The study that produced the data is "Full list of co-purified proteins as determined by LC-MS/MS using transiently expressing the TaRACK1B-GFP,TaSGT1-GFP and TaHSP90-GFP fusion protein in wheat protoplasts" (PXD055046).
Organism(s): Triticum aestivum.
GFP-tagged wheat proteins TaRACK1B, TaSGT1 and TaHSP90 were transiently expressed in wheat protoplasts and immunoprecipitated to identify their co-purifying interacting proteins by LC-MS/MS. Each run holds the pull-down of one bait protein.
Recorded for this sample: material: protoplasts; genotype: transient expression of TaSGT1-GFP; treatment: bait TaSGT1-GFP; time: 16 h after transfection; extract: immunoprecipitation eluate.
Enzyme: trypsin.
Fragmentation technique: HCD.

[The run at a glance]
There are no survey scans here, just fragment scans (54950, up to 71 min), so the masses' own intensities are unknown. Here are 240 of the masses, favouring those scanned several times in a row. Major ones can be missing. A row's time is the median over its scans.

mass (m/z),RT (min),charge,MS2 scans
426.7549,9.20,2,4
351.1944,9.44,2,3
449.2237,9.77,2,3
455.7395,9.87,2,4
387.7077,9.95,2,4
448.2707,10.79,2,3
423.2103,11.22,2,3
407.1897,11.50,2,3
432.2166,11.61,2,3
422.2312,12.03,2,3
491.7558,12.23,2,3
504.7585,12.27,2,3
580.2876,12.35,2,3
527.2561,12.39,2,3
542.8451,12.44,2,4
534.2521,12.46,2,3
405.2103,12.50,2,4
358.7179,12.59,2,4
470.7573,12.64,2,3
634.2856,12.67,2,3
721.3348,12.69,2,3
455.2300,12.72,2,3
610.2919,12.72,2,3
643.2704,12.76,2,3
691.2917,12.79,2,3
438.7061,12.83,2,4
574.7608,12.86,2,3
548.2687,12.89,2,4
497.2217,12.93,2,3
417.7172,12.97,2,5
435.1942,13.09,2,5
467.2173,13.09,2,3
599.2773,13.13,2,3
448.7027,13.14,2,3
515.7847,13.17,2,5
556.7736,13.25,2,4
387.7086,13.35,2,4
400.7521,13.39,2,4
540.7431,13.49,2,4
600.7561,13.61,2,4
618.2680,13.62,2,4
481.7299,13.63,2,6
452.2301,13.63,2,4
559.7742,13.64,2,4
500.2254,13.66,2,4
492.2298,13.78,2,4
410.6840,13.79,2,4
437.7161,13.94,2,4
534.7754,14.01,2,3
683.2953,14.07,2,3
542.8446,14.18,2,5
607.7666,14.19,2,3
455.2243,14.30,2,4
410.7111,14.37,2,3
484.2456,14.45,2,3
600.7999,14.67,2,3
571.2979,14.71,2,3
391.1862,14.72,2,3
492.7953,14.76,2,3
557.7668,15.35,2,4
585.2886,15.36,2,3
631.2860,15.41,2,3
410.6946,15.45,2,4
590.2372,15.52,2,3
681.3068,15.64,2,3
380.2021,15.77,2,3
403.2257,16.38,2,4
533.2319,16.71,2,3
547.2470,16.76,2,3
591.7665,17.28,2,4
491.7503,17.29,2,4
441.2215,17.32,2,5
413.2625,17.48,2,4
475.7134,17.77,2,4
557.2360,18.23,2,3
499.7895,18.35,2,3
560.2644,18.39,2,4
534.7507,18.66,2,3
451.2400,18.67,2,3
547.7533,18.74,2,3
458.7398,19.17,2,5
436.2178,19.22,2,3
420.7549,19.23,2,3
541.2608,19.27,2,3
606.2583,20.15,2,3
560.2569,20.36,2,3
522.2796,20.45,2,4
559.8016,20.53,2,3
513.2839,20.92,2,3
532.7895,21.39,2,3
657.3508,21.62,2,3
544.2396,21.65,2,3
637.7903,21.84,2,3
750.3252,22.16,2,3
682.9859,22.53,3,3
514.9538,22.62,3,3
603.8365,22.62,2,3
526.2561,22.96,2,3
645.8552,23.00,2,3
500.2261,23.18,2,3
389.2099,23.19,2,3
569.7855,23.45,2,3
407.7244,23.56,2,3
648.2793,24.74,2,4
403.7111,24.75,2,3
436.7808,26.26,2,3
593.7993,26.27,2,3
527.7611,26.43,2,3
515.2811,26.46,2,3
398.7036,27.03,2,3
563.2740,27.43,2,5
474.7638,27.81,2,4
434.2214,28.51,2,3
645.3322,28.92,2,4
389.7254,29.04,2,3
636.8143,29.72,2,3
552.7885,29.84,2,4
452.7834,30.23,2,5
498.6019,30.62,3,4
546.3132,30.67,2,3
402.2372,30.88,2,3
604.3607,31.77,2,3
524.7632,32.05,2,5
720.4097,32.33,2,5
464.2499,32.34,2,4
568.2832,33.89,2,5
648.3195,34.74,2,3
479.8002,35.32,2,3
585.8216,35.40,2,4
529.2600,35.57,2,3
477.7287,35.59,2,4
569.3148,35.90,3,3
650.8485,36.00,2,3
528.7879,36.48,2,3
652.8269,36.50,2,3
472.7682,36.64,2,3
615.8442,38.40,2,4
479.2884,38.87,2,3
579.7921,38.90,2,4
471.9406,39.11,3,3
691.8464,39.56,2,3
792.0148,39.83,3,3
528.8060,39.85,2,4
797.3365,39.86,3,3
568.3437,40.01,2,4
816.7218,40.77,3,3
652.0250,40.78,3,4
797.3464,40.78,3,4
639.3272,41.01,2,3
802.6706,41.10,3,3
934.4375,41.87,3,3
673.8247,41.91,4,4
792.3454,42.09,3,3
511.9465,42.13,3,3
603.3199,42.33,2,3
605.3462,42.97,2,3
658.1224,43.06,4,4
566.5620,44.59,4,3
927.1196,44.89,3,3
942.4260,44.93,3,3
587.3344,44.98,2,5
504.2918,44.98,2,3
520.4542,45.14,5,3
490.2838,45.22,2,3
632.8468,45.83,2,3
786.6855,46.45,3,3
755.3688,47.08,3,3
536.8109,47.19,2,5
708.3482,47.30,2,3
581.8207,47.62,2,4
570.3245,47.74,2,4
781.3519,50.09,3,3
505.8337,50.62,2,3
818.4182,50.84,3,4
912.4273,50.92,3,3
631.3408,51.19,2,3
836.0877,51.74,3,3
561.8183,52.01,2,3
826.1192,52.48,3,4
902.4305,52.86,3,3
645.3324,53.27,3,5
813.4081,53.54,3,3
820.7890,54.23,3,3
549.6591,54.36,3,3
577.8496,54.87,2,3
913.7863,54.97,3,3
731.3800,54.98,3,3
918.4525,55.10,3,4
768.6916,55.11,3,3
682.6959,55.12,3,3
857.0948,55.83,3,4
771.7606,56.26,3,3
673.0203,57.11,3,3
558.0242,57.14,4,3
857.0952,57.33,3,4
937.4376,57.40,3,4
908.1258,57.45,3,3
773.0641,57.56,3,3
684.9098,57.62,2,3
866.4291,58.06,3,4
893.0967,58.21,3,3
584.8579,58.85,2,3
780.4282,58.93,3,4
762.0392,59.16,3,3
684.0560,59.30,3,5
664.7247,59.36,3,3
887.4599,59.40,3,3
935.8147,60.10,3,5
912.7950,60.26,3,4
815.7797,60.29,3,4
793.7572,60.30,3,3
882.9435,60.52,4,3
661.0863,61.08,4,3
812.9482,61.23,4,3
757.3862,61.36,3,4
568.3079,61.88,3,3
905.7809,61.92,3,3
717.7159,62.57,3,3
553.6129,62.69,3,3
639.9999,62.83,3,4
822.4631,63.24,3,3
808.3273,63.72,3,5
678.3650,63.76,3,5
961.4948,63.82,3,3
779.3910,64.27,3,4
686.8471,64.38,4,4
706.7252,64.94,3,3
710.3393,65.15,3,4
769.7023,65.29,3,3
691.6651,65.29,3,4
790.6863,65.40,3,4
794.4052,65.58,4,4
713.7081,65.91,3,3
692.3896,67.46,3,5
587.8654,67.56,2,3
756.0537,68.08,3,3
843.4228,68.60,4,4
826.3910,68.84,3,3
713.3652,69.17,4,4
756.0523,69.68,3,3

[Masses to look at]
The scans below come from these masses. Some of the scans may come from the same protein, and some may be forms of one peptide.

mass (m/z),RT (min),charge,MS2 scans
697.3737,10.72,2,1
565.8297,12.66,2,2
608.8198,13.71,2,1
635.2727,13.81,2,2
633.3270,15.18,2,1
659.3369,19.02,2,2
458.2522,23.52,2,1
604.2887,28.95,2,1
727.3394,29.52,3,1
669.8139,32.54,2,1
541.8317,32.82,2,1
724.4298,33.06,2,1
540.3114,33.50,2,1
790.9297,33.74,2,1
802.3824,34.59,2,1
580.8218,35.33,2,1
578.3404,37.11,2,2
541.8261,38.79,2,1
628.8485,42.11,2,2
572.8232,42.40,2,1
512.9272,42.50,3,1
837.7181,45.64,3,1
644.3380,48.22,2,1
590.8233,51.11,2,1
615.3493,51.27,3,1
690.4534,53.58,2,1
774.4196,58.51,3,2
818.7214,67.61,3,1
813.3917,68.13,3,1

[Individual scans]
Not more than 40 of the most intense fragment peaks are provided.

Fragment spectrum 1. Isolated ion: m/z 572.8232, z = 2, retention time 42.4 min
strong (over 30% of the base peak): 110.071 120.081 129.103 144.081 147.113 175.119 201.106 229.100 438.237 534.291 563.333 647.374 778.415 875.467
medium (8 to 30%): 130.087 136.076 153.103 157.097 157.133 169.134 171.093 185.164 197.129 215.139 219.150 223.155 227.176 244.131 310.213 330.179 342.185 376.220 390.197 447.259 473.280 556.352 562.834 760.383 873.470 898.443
Peptide candidates:
1. GVIPMLSAGTAK (prob. 99%)
From: Pyruvate kinase (LOC123069694, A0A3B6FLR2)
Fragment assignments:
m/z 129.103: a2
m/z 130.087: y1-NH3
m/z 147.113: y1
m/z 157.097: b2
m/z 201.106: int(PM-CO)
m/z 229.100: int(PM)
m/z 310.213: int(VIP)
m/z 342.185: int(IPM)
m/z 376.220: y4
m/z 438.237: y9++
m/z 447.259: y5
m/z 534.291: y6
m/z 647.374: y7
m/z 778.415: y8
m/z 875.467: y9

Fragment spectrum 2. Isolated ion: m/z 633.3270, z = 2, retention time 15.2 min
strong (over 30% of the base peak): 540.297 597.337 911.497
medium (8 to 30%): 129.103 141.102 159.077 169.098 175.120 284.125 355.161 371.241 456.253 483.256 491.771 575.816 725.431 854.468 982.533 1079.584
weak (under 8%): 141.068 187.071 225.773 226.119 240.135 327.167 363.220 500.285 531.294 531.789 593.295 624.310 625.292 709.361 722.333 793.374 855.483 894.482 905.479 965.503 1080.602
Peptide candidates:
1. DAPAGEKPEPVR (prob. 99%)
From: Uncharacterized protein (LOC123188641, W5ASA4)
Fragment assignments:
m/z 141.102: int(AP-CO)
m/z 159.077: a2
m/z 169.098: int(AP)
m/z 175.120: y1
m/z 187.071: b2
m/z 226.119: int(PAG)
m/z 240.135: int(APA)
m/z 284.125: b3
m/z 327.167: a4
m/z 355.161: b4
m/z 363.220: y6++
m/z 371.241: y3
m/z 456.253: y8++
m/z 483.256: y4-NH3
m/z 491.771: y9++
m/z 500.285: y4
m/z 531.294: y10-H2O++
m/z 531.789: y10-NH3++
m/z 540.297: y10++
m/z 575.816: y11++
m/z 597.337: y5
m/z 725.431: y6
m/z 854.468: y7
m/z 911.497: y8
m/z 965.503: y9-NH3
m/z 982.533: y9
m/z 1079.584: y10

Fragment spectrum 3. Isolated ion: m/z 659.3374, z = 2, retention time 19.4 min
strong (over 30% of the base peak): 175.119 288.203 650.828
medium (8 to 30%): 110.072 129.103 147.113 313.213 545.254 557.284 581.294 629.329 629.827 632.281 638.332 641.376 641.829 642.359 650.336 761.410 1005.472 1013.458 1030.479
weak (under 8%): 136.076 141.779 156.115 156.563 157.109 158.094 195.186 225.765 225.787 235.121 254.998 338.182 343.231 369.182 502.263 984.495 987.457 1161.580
Peptide candidates:
1. RREDNMVEIR (prob. 95%)
From: Importin subunit alpha (LOC123078032, A0A3B6FL79)
Fragment assignments:
m/z 157.109: y1-H2O
m/z 158.094: y1-NH3
m/z 175.119: y1
m/z 288.203: y2
m/z 313.213: b2
m/z 557.284: b4
m/z 581.294: y9++
m/z 650.336: parent-H2O++
m/z 650.828: parent-NH3++
m/z 761.410: y6
m/z 987.457: y8-H2O
m/z 1005.472: y8
m/z 1013.458: b8-NH3
m/z 1030.479: b8
m/z 1161.580: y9

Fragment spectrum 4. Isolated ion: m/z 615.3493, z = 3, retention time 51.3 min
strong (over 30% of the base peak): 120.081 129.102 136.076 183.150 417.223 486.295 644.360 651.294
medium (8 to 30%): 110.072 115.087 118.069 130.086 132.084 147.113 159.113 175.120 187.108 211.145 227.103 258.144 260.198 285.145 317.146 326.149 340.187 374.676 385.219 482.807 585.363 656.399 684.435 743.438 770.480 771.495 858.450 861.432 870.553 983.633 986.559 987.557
Peptide candidates:
1. YRPSM(ox)PILSVVVPELK (prob. 99%)
From: Pyruvate kinase (LOC123069694, A0A3B6FLR2)
Fragment assignments:
m/z 129.102: y1-H2O
m/z 130.086: y1-NH3
m/z 136.076: Imm-Y
m/z 147.113: y1
m/z 159.113: int(SV-CO)
m/z 183.150: int(PI-CO)
m/z 187.108: int(SV)
m/z 211.145: int(PI)
m/z 227.103: int(PE)
m/z 260.198: y2
m/z 317.146: b5-H2O++
m/z 326.149: b5++
m/z 340.187: int(PEL)
m/z 374.676: b6++
m/z 417.223: b3
m/z 486.295: y4
m/z 585.363: y5
m/z 651.294: b5
m/z 684.435: y6
m/z 861.432: b7

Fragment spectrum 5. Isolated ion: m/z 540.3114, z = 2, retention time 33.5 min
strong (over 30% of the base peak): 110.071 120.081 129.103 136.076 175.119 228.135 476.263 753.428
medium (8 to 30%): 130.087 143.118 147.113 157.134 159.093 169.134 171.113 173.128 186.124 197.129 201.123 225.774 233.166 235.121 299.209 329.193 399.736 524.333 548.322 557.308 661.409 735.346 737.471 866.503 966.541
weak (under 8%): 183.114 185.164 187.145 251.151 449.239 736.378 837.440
Peptide candidates:
1. IGGVPVVEGPR (prob. 99%)
From: CBS domain-containing protein (CAMPLR22A2D_LOCUS1236, A0A7H4LDE8)
Fragment assignments:
m/z 143.118: a2
m/z 171.113: b2
m/z 175.119: y1
m/z 228.135: b3
m/z 329.193: y3
m/z 557.308: y5
m/z 753.428: y7
m/z 966.541: y10

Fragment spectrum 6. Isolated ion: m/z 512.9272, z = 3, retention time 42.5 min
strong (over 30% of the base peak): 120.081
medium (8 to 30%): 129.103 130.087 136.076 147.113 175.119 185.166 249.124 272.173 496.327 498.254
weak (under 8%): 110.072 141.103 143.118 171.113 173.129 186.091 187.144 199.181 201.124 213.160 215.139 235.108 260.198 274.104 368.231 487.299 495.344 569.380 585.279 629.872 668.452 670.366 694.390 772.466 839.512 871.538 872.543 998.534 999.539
Peptide candidates: none found

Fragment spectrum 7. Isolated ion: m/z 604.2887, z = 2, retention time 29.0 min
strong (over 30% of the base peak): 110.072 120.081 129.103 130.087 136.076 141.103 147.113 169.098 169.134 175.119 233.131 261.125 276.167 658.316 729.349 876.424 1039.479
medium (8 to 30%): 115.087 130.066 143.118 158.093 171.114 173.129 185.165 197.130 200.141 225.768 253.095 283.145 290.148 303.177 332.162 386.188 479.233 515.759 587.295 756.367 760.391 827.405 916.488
Peptide candidates:
1. APYFAPEEGAR (prob. 99%)
From: Isocitrate lyase (CAMPLR22A2D_LOCUS2816, A0A9R1EUJ8)
Fragment assignments:
m/z 120.081: Imm-F
m/z 136.076: Imm-Y
m/z 141.103: a2
m/z 158.093: y1-NH3
m/z 169.098: b2
m/z 175.119: y1
m/z 233.131: int(PY-CO)
m/z 261.125: int(PY)
m/z 303.177: y3
m/z 332.162: b3
m/z 479.233: b4
m/z 658.316: y6
m/z 729.349: y7
m/z 876.424: y8
m/z 1039.479: y9

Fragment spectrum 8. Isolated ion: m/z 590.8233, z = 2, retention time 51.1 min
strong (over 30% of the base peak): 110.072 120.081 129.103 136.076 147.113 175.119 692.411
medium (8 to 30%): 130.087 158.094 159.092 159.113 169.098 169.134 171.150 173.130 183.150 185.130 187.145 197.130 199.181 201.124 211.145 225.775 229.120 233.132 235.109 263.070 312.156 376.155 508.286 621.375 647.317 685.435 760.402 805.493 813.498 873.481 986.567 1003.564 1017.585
Peptide candidates:
1. IDM(ox)IALSFVR (prob. 99%)
From: Pyruvate kinase (LOC123069694, A0A3B6FLR2)
Fragment assignments:
m/z 120.081: Imm-F
m/z 158.094: y1-NH3
m/z 175.119: y1
m/z 201.124: a2
m/z 229.120: b2
m/z 312.156: b3-CH4SO
m/z 376.155: b3
m/z 508.286: y4
m/z 621.375: y5
m/z 692.411: y6
m/z 760.402: b7
m/z 805.493: y7
m/z 1003.564: y9-CH4SO

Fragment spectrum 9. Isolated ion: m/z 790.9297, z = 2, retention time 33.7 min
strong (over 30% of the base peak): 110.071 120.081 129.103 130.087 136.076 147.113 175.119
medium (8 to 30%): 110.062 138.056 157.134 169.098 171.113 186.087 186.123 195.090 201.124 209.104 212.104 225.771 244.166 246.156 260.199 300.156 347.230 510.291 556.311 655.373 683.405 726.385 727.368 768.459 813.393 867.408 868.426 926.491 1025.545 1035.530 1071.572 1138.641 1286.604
Peptide candidates:
1. KGQEIVISTDYSIK (prob. 99%)
From: Pyruvate kinase (LOC123069694, A0A3B6FLR2)
Fragment assignments:
m/z 129.103: y1-H2O
m/z 130.087: y1-NH3
m/z 136.076: Imm-Y
m/z 147.113: y1
m/z 169.098: b2-NH3
m/z 186.087: int(GQ)
m/z 186.123: b2
m/z 201.124: int(IS)
m/z 260.199: y2
m/z 347.230: y3
m/z 510.291: y4
m/z 556.311: b5
m/z 655.373: b6
m/z 768.459: b7
m/z 813.393: y7
m/z 926.491: y8
m/z 1025.545: y9
m/z 1071.572: b10
m/z 1138.641: y10

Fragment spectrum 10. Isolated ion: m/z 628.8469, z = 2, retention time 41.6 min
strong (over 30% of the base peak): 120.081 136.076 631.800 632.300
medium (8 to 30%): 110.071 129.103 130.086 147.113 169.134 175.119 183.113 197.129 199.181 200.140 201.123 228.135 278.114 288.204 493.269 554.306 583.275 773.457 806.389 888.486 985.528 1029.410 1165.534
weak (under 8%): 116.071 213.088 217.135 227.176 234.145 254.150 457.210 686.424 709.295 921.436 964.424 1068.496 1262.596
Peptide candidates:
1. LSAPDSGIVELR (prob. 99%)
From: Enoyl-CoA hydratase (LOC123144979, A0A3B6PMY7)
Fragment assignments:
m/z 175.119: y1
m/z 183.113: b2-H2O
m/z 201.123: b2
m/z 254.150: b3-H2O
m/z 288.204: y2
m/z 493.269: y9++
m/z 686.424: y6
m/z 773.457: y7
m/z 888.486: y8
m/z 985.528: y9

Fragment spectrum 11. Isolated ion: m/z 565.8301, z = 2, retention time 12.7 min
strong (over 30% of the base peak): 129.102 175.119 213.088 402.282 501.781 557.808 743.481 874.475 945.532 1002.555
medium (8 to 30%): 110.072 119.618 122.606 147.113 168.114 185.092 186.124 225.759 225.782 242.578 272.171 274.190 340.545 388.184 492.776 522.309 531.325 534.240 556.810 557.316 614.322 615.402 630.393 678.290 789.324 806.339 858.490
Peptide candidates:
1. KGSDLVEVRK (prob. 99%)
From: Pyruvate kinase (LOC123069694, A0A3B6FLR2)
Fragment assignments:
m/z 129.102: y1-H2O
m/z 147.113: y1
m/z 168.114: b2-H2O
m/z 186.124: b2
m/z 388.184: b4
m/z 402.282: y3
m/z 492.776: b9++
m/z 501.781: y9++
m/z 531.325: y4
m/z 557.316: parent-NH3++
m/z 630.393: y5
m/z 743.481: y6
m/z 945.532: y8
m/z 1002.555: y9

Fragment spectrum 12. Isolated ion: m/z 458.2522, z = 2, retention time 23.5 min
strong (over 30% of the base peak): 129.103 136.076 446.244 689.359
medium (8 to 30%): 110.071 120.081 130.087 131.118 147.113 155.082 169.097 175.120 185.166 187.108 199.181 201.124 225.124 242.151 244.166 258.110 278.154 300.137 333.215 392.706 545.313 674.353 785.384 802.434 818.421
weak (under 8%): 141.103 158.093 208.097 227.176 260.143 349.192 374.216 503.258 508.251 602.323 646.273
Peptide candidates:
1. IQEVPAMK (prob. 99%)
From: Large ribosomal subunit protein uL15/eL18 domain-containing protein (LOC606337, A0A3B5ZQE8)
Fragment assignments:
m/z 129.103: y1-H2O
m/z 130.087: y1-NH3
m/z 147.113: y1
m/z 225.124: b2-NH3
m/z 242.151: b2
m/z 260.143: y2-H2O
m/z 278.154: y2
m/z 300.137: int(PAM)
m/z 349.192: y3
m/z 392.706: y7-H2O++
m/z 446.244: y4
m/z 545.313: y5
m/z 674.353: y6
m/z 785.384: y7-NH3

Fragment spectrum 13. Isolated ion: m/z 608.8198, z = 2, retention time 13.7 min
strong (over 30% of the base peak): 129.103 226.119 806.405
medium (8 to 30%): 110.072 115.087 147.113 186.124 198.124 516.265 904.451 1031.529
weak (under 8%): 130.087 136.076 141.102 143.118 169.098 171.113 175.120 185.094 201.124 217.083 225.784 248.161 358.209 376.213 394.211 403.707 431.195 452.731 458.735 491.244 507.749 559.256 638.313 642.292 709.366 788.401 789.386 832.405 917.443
Peptide candidates:
1. GKPQPAFDQTK (prob. 99%)
From: Importin subunit alpha (LOC123078032, A0A3B6FL79)
Fragment assignments:
m/z 129.103: y1-H2O
m/z 130.087: y1-NH3
m/z 147.113: y1
m/z 169.098: b2-NH3
m/z 186.124: b2
m/z 198.124: int(PQ-CO)
m/z 226.119: int(PQ)
m/z 248.161: y2
m/z 358.209: y3-H2O
m/z 394.211: b4-NH3
m/z 403.707: y7++
m/z 431.195: int(PAFD)
m/z 458.735: y8-H2O++
m/z 491.244: y4
m/z 507.749: y9-NH3++
m/z 516.265: y9++
m/z 559.256: int(PAFDQ)
m/z 638.313: y5
m/z 709.366: b7-NH3
m/z 788.401: y7-H2O
m/z 789.386: y7-NH3
m/z 806.405: y7
m/z 917.443: y8-NH3
m/z 1031.529: y9

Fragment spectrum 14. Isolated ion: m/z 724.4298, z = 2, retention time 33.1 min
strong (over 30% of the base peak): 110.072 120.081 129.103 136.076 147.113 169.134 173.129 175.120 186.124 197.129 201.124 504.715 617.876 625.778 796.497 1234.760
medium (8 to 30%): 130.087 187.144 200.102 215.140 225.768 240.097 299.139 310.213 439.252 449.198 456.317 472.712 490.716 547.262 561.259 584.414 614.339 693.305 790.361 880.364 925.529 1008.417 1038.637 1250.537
Peptide candidates:
1. NVPVIEPDKPVIK (prob. 99%)
From: CBS domain-containing protein (CAMPLR22A2D_LOCUS1236, A0A7H4LDE8)
Fragment assignments:
m/z 129.103: y1-H2O
m/z 130.087: y1-NH3
m/z 147.113: y1
m/z 186.124: a2
m/z 310.213: int(PVI)
m/z 456.317: y4
m/z 584.414: y5
m/z 617.876: y11++
m/z 796.497: y7
m/z 925.529: y8
m/z 1038.637: y9
m/z 1234.760: y11

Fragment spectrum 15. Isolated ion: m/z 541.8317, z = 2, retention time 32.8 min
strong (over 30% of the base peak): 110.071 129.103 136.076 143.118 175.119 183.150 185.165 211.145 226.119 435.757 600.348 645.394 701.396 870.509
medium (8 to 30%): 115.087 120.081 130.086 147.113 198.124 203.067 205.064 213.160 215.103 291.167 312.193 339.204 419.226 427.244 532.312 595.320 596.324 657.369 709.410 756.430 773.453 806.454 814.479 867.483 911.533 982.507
Peptide candidates:
1. IVPQLIQSGK (prob. 99%)
From: PDZ domain-containing protein (CFC21_024026, A0A9R1J9N2)
Fragment assignments:
m/z 129.103: y1-H2O
m/z 130.086: y1-NH3
m/z 147.113: y1
m/z 185.165: a2
m/z 213.160: b2
m/z 291.167: y3
m/z 339.204: int(PQL)
m/z 419.226: y4
m/z 427.244: y8-NH3++
m/z 435.757: y8++
m/z 532.312: y5
m/z 645.394: y6
m/z 756.430: y7-NH3
m/z 773.453: y7
m/z 870.509: y8

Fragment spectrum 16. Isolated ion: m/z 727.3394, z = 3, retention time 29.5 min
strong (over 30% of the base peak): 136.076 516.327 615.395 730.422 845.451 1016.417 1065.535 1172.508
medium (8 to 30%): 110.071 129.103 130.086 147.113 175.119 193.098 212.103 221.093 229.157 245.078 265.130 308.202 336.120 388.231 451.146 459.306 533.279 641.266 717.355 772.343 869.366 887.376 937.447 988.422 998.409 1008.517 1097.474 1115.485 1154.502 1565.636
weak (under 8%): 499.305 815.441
Peptide candidates:
1. EDEERLDEVGYDDVGGVRK (prob. 99%)
Fragment assignments:
m/z 129.103: y1-H2O
m/z 130.086: y1-NH3
m/z 136.076: Imm-Y
m/z 147.113: y1
m/z 193.098: int(GY-CO)
m/z 221.093: int(GY)
m/z 245.078: b2
m/z 308.202: y6++
m/z 336.120: int(GYD)
m/z 451.146: int(GYDD)
m/z 459.306: y4
m/z 499.305: y5-NH3
m/z 516.327: y5
m/z 615.395: y6
m/z 730.422: y7
m/z 772.343: b6
m/z 845.451: y8
m/z 869.366: b7-H2O
m/z 887.376: b7
m/z 988.422: a8
m/z 998.409: b8-H2O
m/z 1008.517: y9
m/z 1016.417: b8
m/z 1065.535: y10
m/z 1097.474: b9-H2O
m/z 1115.485: b9
m/z 1154.502: b10-H2O
m/z 1172.508: b10
m/z 1565.636: b13

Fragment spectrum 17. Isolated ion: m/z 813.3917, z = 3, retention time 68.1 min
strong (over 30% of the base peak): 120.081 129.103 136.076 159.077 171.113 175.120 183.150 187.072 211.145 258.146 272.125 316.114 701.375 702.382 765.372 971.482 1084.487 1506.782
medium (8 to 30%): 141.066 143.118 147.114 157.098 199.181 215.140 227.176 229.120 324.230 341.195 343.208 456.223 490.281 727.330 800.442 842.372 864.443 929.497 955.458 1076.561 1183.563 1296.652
Peptide candidates:
1. GVDLDALLDMSTDDLVQM(ox)FPAR (prob. 90%)
From: Uncharacterized protein (LOC123188641, W5ASA4)
Fragment assignments:
m/z 120.081: Imm-F
m/z 129.103: a2
m/z 157.098: b2
m/z 175.120: y1
m/z 272.125: b3
m/z 343.208: y3
m/z 490.281: y4
m/z 701.375: y6-CH4SO
m/z 765.372: y6
m/z 800.442: y7-CH4SO
m/z 864.443: y7

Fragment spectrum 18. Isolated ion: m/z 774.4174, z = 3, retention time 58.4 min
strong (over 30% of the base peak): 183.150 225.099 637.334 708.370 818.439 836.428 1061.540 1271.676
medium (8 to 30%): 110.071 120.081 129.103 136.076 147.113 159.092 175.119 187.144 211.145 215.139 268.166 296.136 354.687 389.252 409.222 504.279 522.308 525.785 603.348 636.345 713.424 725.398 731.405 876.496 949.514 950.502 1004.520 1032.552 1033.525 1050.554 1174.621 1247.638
Peptide candidates:
1. SHALLDAQLTPLGWSQVDTLR (prob. 90%)
From: Phosphoglycerate mutase-like protein (CFC21_021034, A0A9R1E9E2)
Fragment assignments:
m/z 110.071: Imm-H
m/z 159.092: Imm-W
m/z 175.119: y1
m/z 183.150: int(PL-CO)
m/z 187.144: int(LT-CO)
m/z 211.145: int(PL)
m/z 215.139: int(LT)
m/z 225.099: b2
m/z 268.166: int(PLG)
m/z 296.136: b3
m/z 354.687: b7++
m/z 389.252: y3
m/z 409.222: b4
m/z 504.279: y4
m/z 522.308: b5
m/z 525.785: b10++
m/z 603.348: y5
m/z 636.345: y11++
m/z 637.334: b6
m/z 708.370: b7
m/z 731.405: y6
m/z 818.439: y7
m/z 836.428: b8
m/z 949.514: b9
m/z 1004.520: y8
m/z 1032.552: b10-H2O
m/z 1033.525: b10-NH3
m/z 1050.554: b10
m/z 1061.540: y9
m/z 1174.621: y10
m/z 1271.676: y11

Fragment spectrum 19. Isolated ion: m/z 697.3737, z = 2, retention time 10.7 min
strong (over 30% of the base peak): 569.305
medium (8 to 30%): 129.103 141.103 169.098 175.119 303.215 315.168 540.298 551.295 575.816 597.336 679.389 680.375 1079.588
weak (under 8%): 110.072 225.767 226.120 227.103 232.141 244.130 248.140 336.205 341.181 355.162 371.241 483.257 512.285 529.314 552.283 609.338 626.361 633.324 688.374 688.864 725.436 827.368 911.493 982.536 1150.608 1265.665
Relative to scan 2, this peptide measures about 128.09 Da heavier. Recurring here: scan 2's y3, y5, y6, y8, y9, y10, y10++ and y11++. Moved by the same mass: that scan's b2 to 315.168 (b3 here), b4 to 483.257 (b5 here).
Peptide candidates:
1. KDAPAGEKPEPVR (prob. 99%)
From: Uncharacterized protein (LOC123188641, W5ASA4)
Fragment assignments:
m/z 141.103: int(AP-CO)
m/z 169.098: int(AP)
m/z 175.119: y1
m/z 226.120: b2-H2O
m/z 227.103: b2-NH3
m/z 244.130: b2
m/z 315.168: b3
m/z 355.162: int(DAPA)
m/z 371.241: y3
m/z 483.257: b5
m/z 540.298: y10++
m/z 575.816: y11++
m/z 597.336: y5
m/z 633.324: y12++
m/z 688.374: parent-H2O++
m/z 688.864: parent-NH3++
m/z 725.436: y6
m/z 911.493: y8
m/z 982.536: y9
m/z 1079.588: y10
m/z 1265.665: y12

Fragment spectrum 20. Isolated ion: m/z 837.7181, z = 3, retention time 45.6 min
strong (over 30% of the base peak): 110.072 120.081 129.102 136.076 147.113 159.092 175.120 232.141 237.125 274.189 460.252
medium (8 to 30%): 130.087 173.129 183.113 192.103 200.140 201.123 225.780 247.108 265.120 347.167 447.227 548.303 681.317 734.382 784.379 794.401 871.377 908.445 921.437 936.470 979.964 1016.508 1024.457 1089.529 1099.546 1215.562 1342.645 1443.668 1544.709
Peptide candidates:
1. YTVGDTSGWTTGADYTTWASDKK (prob. 90%)
From: Phytocyanin domain-containing protein (CFC21_096769, A0A9R1MYY0)
Fragment assignments:
m/z 129.102: y1-H2O
m/z 130.087: y1-NH3
m/z 136.076: Imm-Y
m/z 147.113: y1
m/z 159.092: Imm-W
m/z 237.125: a2
m/z 247.108: b2-H2O
m/z 265.120: b2
m/z 548.303: y5
m/z 734.382: y6
m/z 936.470: y8
m/z 1099.546: y9
m/z 1342.645: y12
m/z 1443.668: y13
m/z 1544.709: y14

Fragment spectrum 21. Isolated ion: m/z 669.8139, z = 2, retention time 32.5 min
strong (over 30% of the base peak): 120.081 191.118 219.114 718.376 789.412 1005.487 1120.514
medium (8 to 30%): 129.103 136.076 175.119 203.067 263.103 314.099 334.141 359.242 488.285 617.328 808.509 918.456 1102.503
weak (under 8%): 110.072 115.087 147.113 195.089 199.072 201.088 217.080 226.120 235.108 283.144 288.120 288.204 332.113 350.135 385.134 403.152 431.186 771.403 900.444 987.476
Peptide candidates:
1. AFDSEATEEALR (prob. 99%)
From: Pyruvate kinase (LOC123069694, A0A3B6FLR2)
Fragment assignments:
m/z 120.081: Imm-F
m/z 175.119: y1
m/z 191.118: a2
m/z 201.088: int(EA)
m/z 203.067: int(DS)
m/z 219.114: b2
m/z 235.108: int(FD-CO)
m/z 263.103: int(FD)
m/z 288.120: int(SEA)
m/z 288.204: y2
m/z 314.099: int(DSE-H2O)
m/z 332.113: int(DSE)
m/z 334.141: b3
m/z 350.135: int(FDS)
m/z 359.242: y3
m/z 488.285: y4
m/z 617.328: y5
m/z 718.376: y6
m/z 771.403: y7-H2O
m/z 789.412: y7
m/z 900.444: y8-H2O
m/z 918.456: y8
m/z 987.476: y9-H2O
m/z 1005.487: y9
m/z 1102.503: y10-H2O
m/z 1120.514: y10

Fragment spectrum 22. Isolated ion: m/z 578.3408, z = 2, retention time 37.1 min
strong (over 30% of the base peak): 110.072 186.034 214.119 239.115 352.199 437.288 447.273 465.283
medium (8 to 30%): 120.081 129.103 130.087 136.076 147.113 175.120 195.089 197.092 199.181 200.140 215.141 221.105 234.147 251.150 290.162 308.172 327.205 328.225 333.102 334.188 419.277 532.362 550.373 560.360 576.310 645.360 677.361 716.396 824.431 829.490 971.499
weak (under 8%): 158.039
Peptide candidates:
1. VNILAAEGIQK (prob. 90%)
From: PDZ domain-containing protein (CFC21_024026, A0A9R1J9N2)
Fragment assignments:
m/z 129.103: y1-H2O
m/z 130.087: y1-NH3
m/z 147.113: y1
m/z 197.092: b2-NH3
m/z 214.119: b2
m/z 327.205: b3
m/z 645.360: y6
m/z 716.396: y7

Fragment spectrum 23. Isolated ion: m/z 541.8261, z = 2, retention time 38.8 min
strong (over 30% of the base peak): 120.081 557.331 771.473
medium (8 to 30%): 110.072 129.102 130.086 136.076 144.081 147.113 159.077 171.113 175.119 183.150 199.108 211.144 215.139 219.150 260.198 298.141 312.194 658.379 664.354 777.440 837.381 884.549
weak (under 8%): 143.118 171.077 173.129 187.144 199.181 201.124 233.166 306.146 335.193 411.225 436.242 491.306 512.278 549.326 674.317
Peptide candidates:
1. TPILTPAELK (prob. 99%)
From: Isocitrate lyase (CAMPLR22A2D_LOCUS2816, A0A9R1EUJ8)
Fragment assignments:
m/z 129.102: y1-H2O
m/z 130.086: y1-NH3
m/z 147.113: y1
m/z 171.113: a2
m/z 199.108: b2
m/z 260.198: y2
m/z 298.141: int(PAE)
m/z 312.194: b3
m/z 411.225: int(PAEL)
m/z 491.306: y9++
m/z 557.331: y5
m/z 658.379: y6
m/z 771.473: y7
m/z 884.549: y8

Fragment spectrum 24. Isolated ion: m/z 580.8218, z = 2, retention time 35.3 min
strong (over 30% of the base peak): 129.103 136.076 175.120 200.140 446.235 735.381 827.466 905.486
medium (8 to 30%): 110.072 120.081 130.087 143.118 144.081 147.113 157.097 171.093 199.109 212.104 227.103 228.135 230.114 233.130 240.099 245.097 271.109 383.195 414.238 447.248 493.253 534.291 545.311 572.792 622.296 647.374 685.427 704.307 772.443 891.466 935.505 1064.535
Against scan 1, this peptide measures about 16.00 Da heavier. Shared peaks include that scan's b2, y1, y6 and y7. Moved by the same mass, divided by the ion's charge: that scan's y9 to 891.466, y9++ to 446.235.
Peptide candidates:
1. GVIPM(ox)LSAGTAK (prob. 99%)
From: Pyruvate kinase (LOC123069694, A0A3B6FLR2)
Fragment assignments:
m/z 129.103: a2
m/z 130.087: y1-NH3
m/z 147.113: y1
m/z 157.097: b2
m/z 200.140: y2-H2O
m/z 212.104: int(AGT-H2O)
m/z 230.114: int(AGT)
m/z 414.238: y9-CH4SO++
m/z 446.235: y9++
m/z 534.291: y6
m/z 647.374: y7
m/z 827.466: y9-CH4SO
m/z 891.466: y9
Probable second peptide in the scan: QEGLLENGFR (2+, m/z 581.80): y1 175.120, y4 493.253, y5 622.296, y6 735.381, y8 905.486

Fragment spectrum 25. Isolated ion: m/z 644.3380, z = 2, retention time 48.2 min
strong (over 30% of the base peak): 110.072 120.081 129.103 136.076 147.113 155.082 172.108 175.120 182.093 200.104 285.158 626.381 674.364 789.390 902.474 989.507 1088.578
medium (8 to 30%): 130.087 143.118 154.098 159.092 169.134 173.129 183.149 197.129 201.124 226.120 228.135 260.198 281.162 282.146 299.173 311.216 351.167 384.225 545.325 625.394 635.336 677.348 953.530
Peptide candidates:
1. QAVSLDEALWR (prob. 99%)
From: Isocitrate lyase (CAMPLR22A2D_LOCUS2816, A0A9R1EUJ8)
Fragment assignments:
m/z 159.092: Imm-W
m/z 172.108: a2
m/z 173.129: int(SL-CO)
m/z 175.120: y1
m/z 182.093: b2-H2O
m/z 200.104: b2
m/z 201.124: int(SL)
m/z 281.162: b3-H2O
m/z 282.146: b3-NH3
m/z 299.173: b3
m/z 545.325: y4
m/z 635.336: parent-H2O++
m/z 674.364: y5
m/z 789.390: y6
m/z 902.474: y7
m/z 989.507: y8
m/z 1088.578: y9

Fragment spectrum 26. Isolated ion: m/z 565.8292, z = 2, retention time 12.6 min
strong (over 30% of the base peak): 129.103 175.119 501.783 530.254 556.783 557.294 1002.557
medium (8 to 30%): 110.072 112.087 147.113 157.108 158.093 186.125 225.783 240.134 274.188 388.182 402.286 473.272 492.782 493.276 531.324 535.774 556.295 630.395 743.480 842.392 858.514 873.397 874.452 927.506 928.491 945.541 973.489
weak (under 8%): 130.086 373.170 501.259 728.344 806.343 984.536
The same precursor as scan 11 and at about the same time. Shared peaks include scan 11's y1, y3, y4, y5, y6, y8, y9 and y9++.
Peptide candidates:
1. KGSDLVEVRK (prob. 99%)
From: Pyruvate kinase (LOC123069694, A0A3B6FLR2)
Fragment assignments:
m/z 112.087: Imm-R-NH3
m/z 129.103: y1-H2O
m/z 130.086: y1-NH3
m/z 147.113: y1
m/z 186.125: b2
m/z 373.170: int(GSDL)
m/z 388.182: b4
m/z 402.286: y3
m/z 473.272: y8++
m/z 492.782: b9++
m/z 493.276: y9-NH3++
m/z 501.259: b5
m/z 501.783: y9++
m/z 531.324: y4
m/z 630.395: y5
m/z 743.480: y6
m/z 858.514: y7
m/z 945.541: y8
m/z 984.536: b9
m/z 1002.557: y9

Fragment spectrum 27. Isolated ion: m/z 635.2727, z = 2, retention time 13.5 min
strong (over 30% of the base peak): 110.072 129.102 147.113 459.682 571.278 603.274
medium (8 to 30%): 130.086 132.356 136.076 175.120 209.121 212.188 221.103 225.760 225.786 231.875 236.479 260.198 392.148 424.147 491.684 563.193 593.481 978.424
Peptide candidates: not identified

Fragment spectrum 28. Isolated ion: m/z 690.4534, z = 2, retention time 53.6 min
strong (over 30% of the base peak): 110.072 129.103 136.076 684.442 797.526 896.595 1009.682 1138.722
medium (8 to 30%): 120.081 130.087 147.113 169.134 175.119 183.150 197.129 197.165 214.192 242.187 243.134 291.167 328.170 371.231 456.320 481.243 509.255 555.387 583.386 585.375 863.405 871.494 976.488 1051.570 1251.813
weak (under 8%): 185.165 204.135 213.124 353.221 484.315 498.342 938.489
Peptide candidates:
1. KIELVIVSPLLR (prob. 99%)
From: Phosphoglycerate mutase-like protein (CFC21_021034, A0A9R1E9E2)
Fragment assignments:
m/z 175.119: y1
m/z 214.192: a2
m/z 242.187: b2
m/z 243.134: int(IE)
m/z 353.221: b3-H2O
m/z 371.231: b3
m/z 456.320: a4
m/z 484.315: b4
m/z 498.342: y4
m/z 555.387: a5
m/z 583.386: b5
m/z 585.375: y5
m/z 684.442: y6
m/z 797.526: y7
m/z 896.595: y8
m/z 1009.682: y9
m/z 1138.722: y10
m/z 1251.813: y11

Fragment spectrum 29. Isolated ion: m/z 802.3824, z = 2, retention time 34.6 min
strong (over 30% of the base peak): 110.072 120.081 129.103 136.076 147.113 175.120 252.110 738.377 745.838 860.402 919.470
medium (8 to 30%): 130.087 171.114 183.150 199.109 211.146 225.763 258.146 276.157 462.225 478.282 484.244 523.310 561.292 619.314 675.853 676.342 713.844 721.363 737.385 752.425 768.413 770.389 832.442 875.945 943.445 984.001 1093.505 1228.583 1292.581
Peptide candidates:
1. IPTGLDM(ox)PSDVADEK (prob. 98%)
From: Phosphoglycerate mutase-like protein (CFC21_021034, A0A9R1E9E2)
Fragment assignments:
m/z 129.103: y1-H2O
m/z 130.087: y1-NH3
m/z 147.113: y1
m/z 183.150: a2
m/z 211.146: b2
m/z 258.146: y2-H2O
m/z 276.157: y2
m/z 462.225: y4
m/z 484.244: int(PTGLD)
m/z 561.292: y5
m/z 713.844: y14-CH4SO++
m/z 745.838: y14++
m/z 770.389: parent-CH4SO++
m/z 860.402: y8
m/z 943.445: y9-CH4SO
m/z 1228.583: y12-CH4SO
m/z 1292.581: y12

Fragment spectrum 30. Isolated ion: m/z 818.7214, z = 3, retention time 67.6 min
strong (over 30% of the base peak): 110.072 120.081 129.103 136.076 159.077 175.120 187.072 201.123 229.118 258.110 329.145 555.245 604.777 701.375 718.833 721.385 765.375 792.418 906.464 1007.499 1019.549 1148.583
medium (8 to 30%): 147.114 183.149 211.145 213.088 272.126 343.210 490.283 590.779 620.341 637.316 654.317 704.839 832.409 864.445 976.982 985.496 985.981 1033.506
Compared with scan 17, this peptide measures about 15.99 Da heavier. The peaks in common include that scan's b3, y1, y3, y4, y6 and y7.
Peptide candidates:
1. GVDLDALLDM(ox)STDDLVQM(ox)FPAR (prob. 90%)
From: Uncharacterized protein (LOC123188641, W5ASA4)
Fragment assignments:
m/z 120.081: Imm-F
m/z 129.103: a2
m/z 175.120: y1
m/z 272.126: b3
m/z 343.210: y3
m/z 490.283: y4
m/z 637.316: y5
m/z 701.375: y6-CH4SO
m/z 765.375: y6
m/z 864.445: y7

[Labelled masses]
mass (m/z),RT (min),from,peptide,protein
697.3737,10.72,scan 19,KDAPAGEKPEPVR,Uncharacterized protein (W5ASA4)
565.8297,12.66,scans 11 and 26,KGSDLVEVRK,Pyruvate kinase (A0A3B6FLR2)
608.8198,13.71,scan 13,GKPQPAFDQTK,Importin subunit alpha (A0A3B6FL79)
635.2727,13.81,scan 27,unlabelled,-
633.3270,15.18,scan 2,DAPAGEKPEPVR,Uncharacterized protein (W5ASA4)
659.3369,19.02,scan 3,RREDNMVEIR,Importin subunit alpha (A0A3B6FL79)
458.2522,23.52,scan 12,IQEVPAMK,Large ribosomal subunit protein uL15/eL18 domain-containing protein (A0A3B5ZQE8)
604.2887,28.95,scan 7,APYFAPEEGAR,Isocitrate lyase (A0A9R1EUJ8)
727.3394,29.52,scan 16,EDEERLDEVGYDDVGGVRK,-
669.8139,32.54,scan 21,AFDSEATEEALR,Pyruvate kinase (A0A3B6FLR2)
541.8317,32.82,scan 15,IVPQLIQSGK,PDZ domain-containing protein (A0A9R1J9N2)
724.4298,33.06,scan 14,NVPVIEPDKPVIK,CBS domain-containing protein (A0A7H4LDE8)
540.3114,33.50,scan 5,IGGVPVVEGPR,CBS domain-containing protein (A0A7H4LDE8)
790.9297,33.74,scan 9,KGQEIVISTDYSIK,Pyruvate kinase (A0A3B6FLR2)
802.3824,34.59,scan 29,IPTGLDM(ox)PSDVADEK,Phosphoglycerate mutase-like protein (A0A9R1E9E2)
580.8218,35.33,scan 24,GVIPM(ox)LSAGTAK,Pyruvate kinase (A0A3B6FLR2)
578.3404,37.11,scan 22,VNILAAEGIQK,PDZ domain-containing protein (A0A9R1J9N2)
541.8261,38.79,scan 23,TPILTPAELK,Isocitrate lyase (A0A9R1EUJ8)
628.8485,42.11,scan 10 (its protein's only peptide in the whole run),LSAPDSGIVELR,Enoyl-CoA hydratase (A0A3B6PMY7) (rests on one peptide)
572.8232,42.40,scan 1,GVIPMLSAGTAK,Pyruvate kinase (A0A3B6FLR2)
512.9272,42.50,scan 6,unlabelled,-
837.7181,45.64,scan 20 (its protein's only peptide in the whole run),YTVGDTSGWTTGADYTTWASDKK,Phytocyanin domain-containing protein (A0A9R1MYY0) (rests on one peptide)
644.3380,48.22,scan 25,QAVSLDEALWR,Isocitrate lyase (A0A9R1EUJ8)
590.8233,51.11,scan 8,IDM(ox)IALSFVR,Pyruvate kinase (A0A3B6FLR2)
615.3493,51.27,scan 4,YRPSM(ox)PILSVVVPELK,Pyruvate kinase (A0A3B6FLR2)
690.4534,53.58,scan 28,KIELVIVSPLLR,Phosphoglycerate mutase-like protein (A0A9R1E9E2)
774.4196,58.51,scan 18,SHALLDAQLTPLGWSQVDTLR,Phosphoglycerate mutase-like protein (A0A9R1E9E2)
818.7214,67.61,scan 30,GVDLDALLDM(ox)STDDLVQM(ox)FPAR,Uncharacterized protein (W5ASA4)
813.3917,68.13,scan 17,GVDLDALLDMSTDDLVQM(ox)FPAR,Uncharacterized protein (W5ASA4)

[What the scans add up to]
- Scans 1, 4, 8, 9, 11, 21, 24 and 26: 6 peptides of Pyruvate kinase (LOC123069694, A0A3B6FLR2). These scans cover residues 90-103, 192-211, 428-443 and 465-488 of its 523 residues.
- Scans 2, 17, 19 and 30: 3 peptides of Uncharacterized protein (LOC123188641, W5ASA4). These scans cover residues 28-49 and 74-86 of its 154 residues.
- Scans 3 and 13: 2 peptides of Importin subunit alpha (LOC123078032, A0A3B6FL79). These scans cover residues 28-37 and 228-238 of its 537 residues.
- Scans 5 and 14: 2 peptides of CBS domain-containing protein (CAMPLR22A2D_LOCUS1236, A0A7H4LDE8). These scans cover residues 248-260 and 323-333 of its 464 residues.
- Scans 7, 23 and 25: 3 peptides of Isocitrate lyase (CAMPLR22A2D_LOCUS2816, A0A9R1EUJ8). These scans cover residues 55-65, 231-241 and 287-296 of its 371 residues.
- Scans 15 and 22: 2 peptides of PDZ domain-containing protein (CFC21_024026, A0A9R1J9N2). These scans cover residues 187-197 and 329-338 of its 445 residues.
- Scans 18, 28 and 29: 3 peptides of Phosphoglycerate mutase-like protein (CFC21_021034, A0A9R1E9E2). These scans cover residues 109-129, 140-151 and 330-344 of its 352 residues.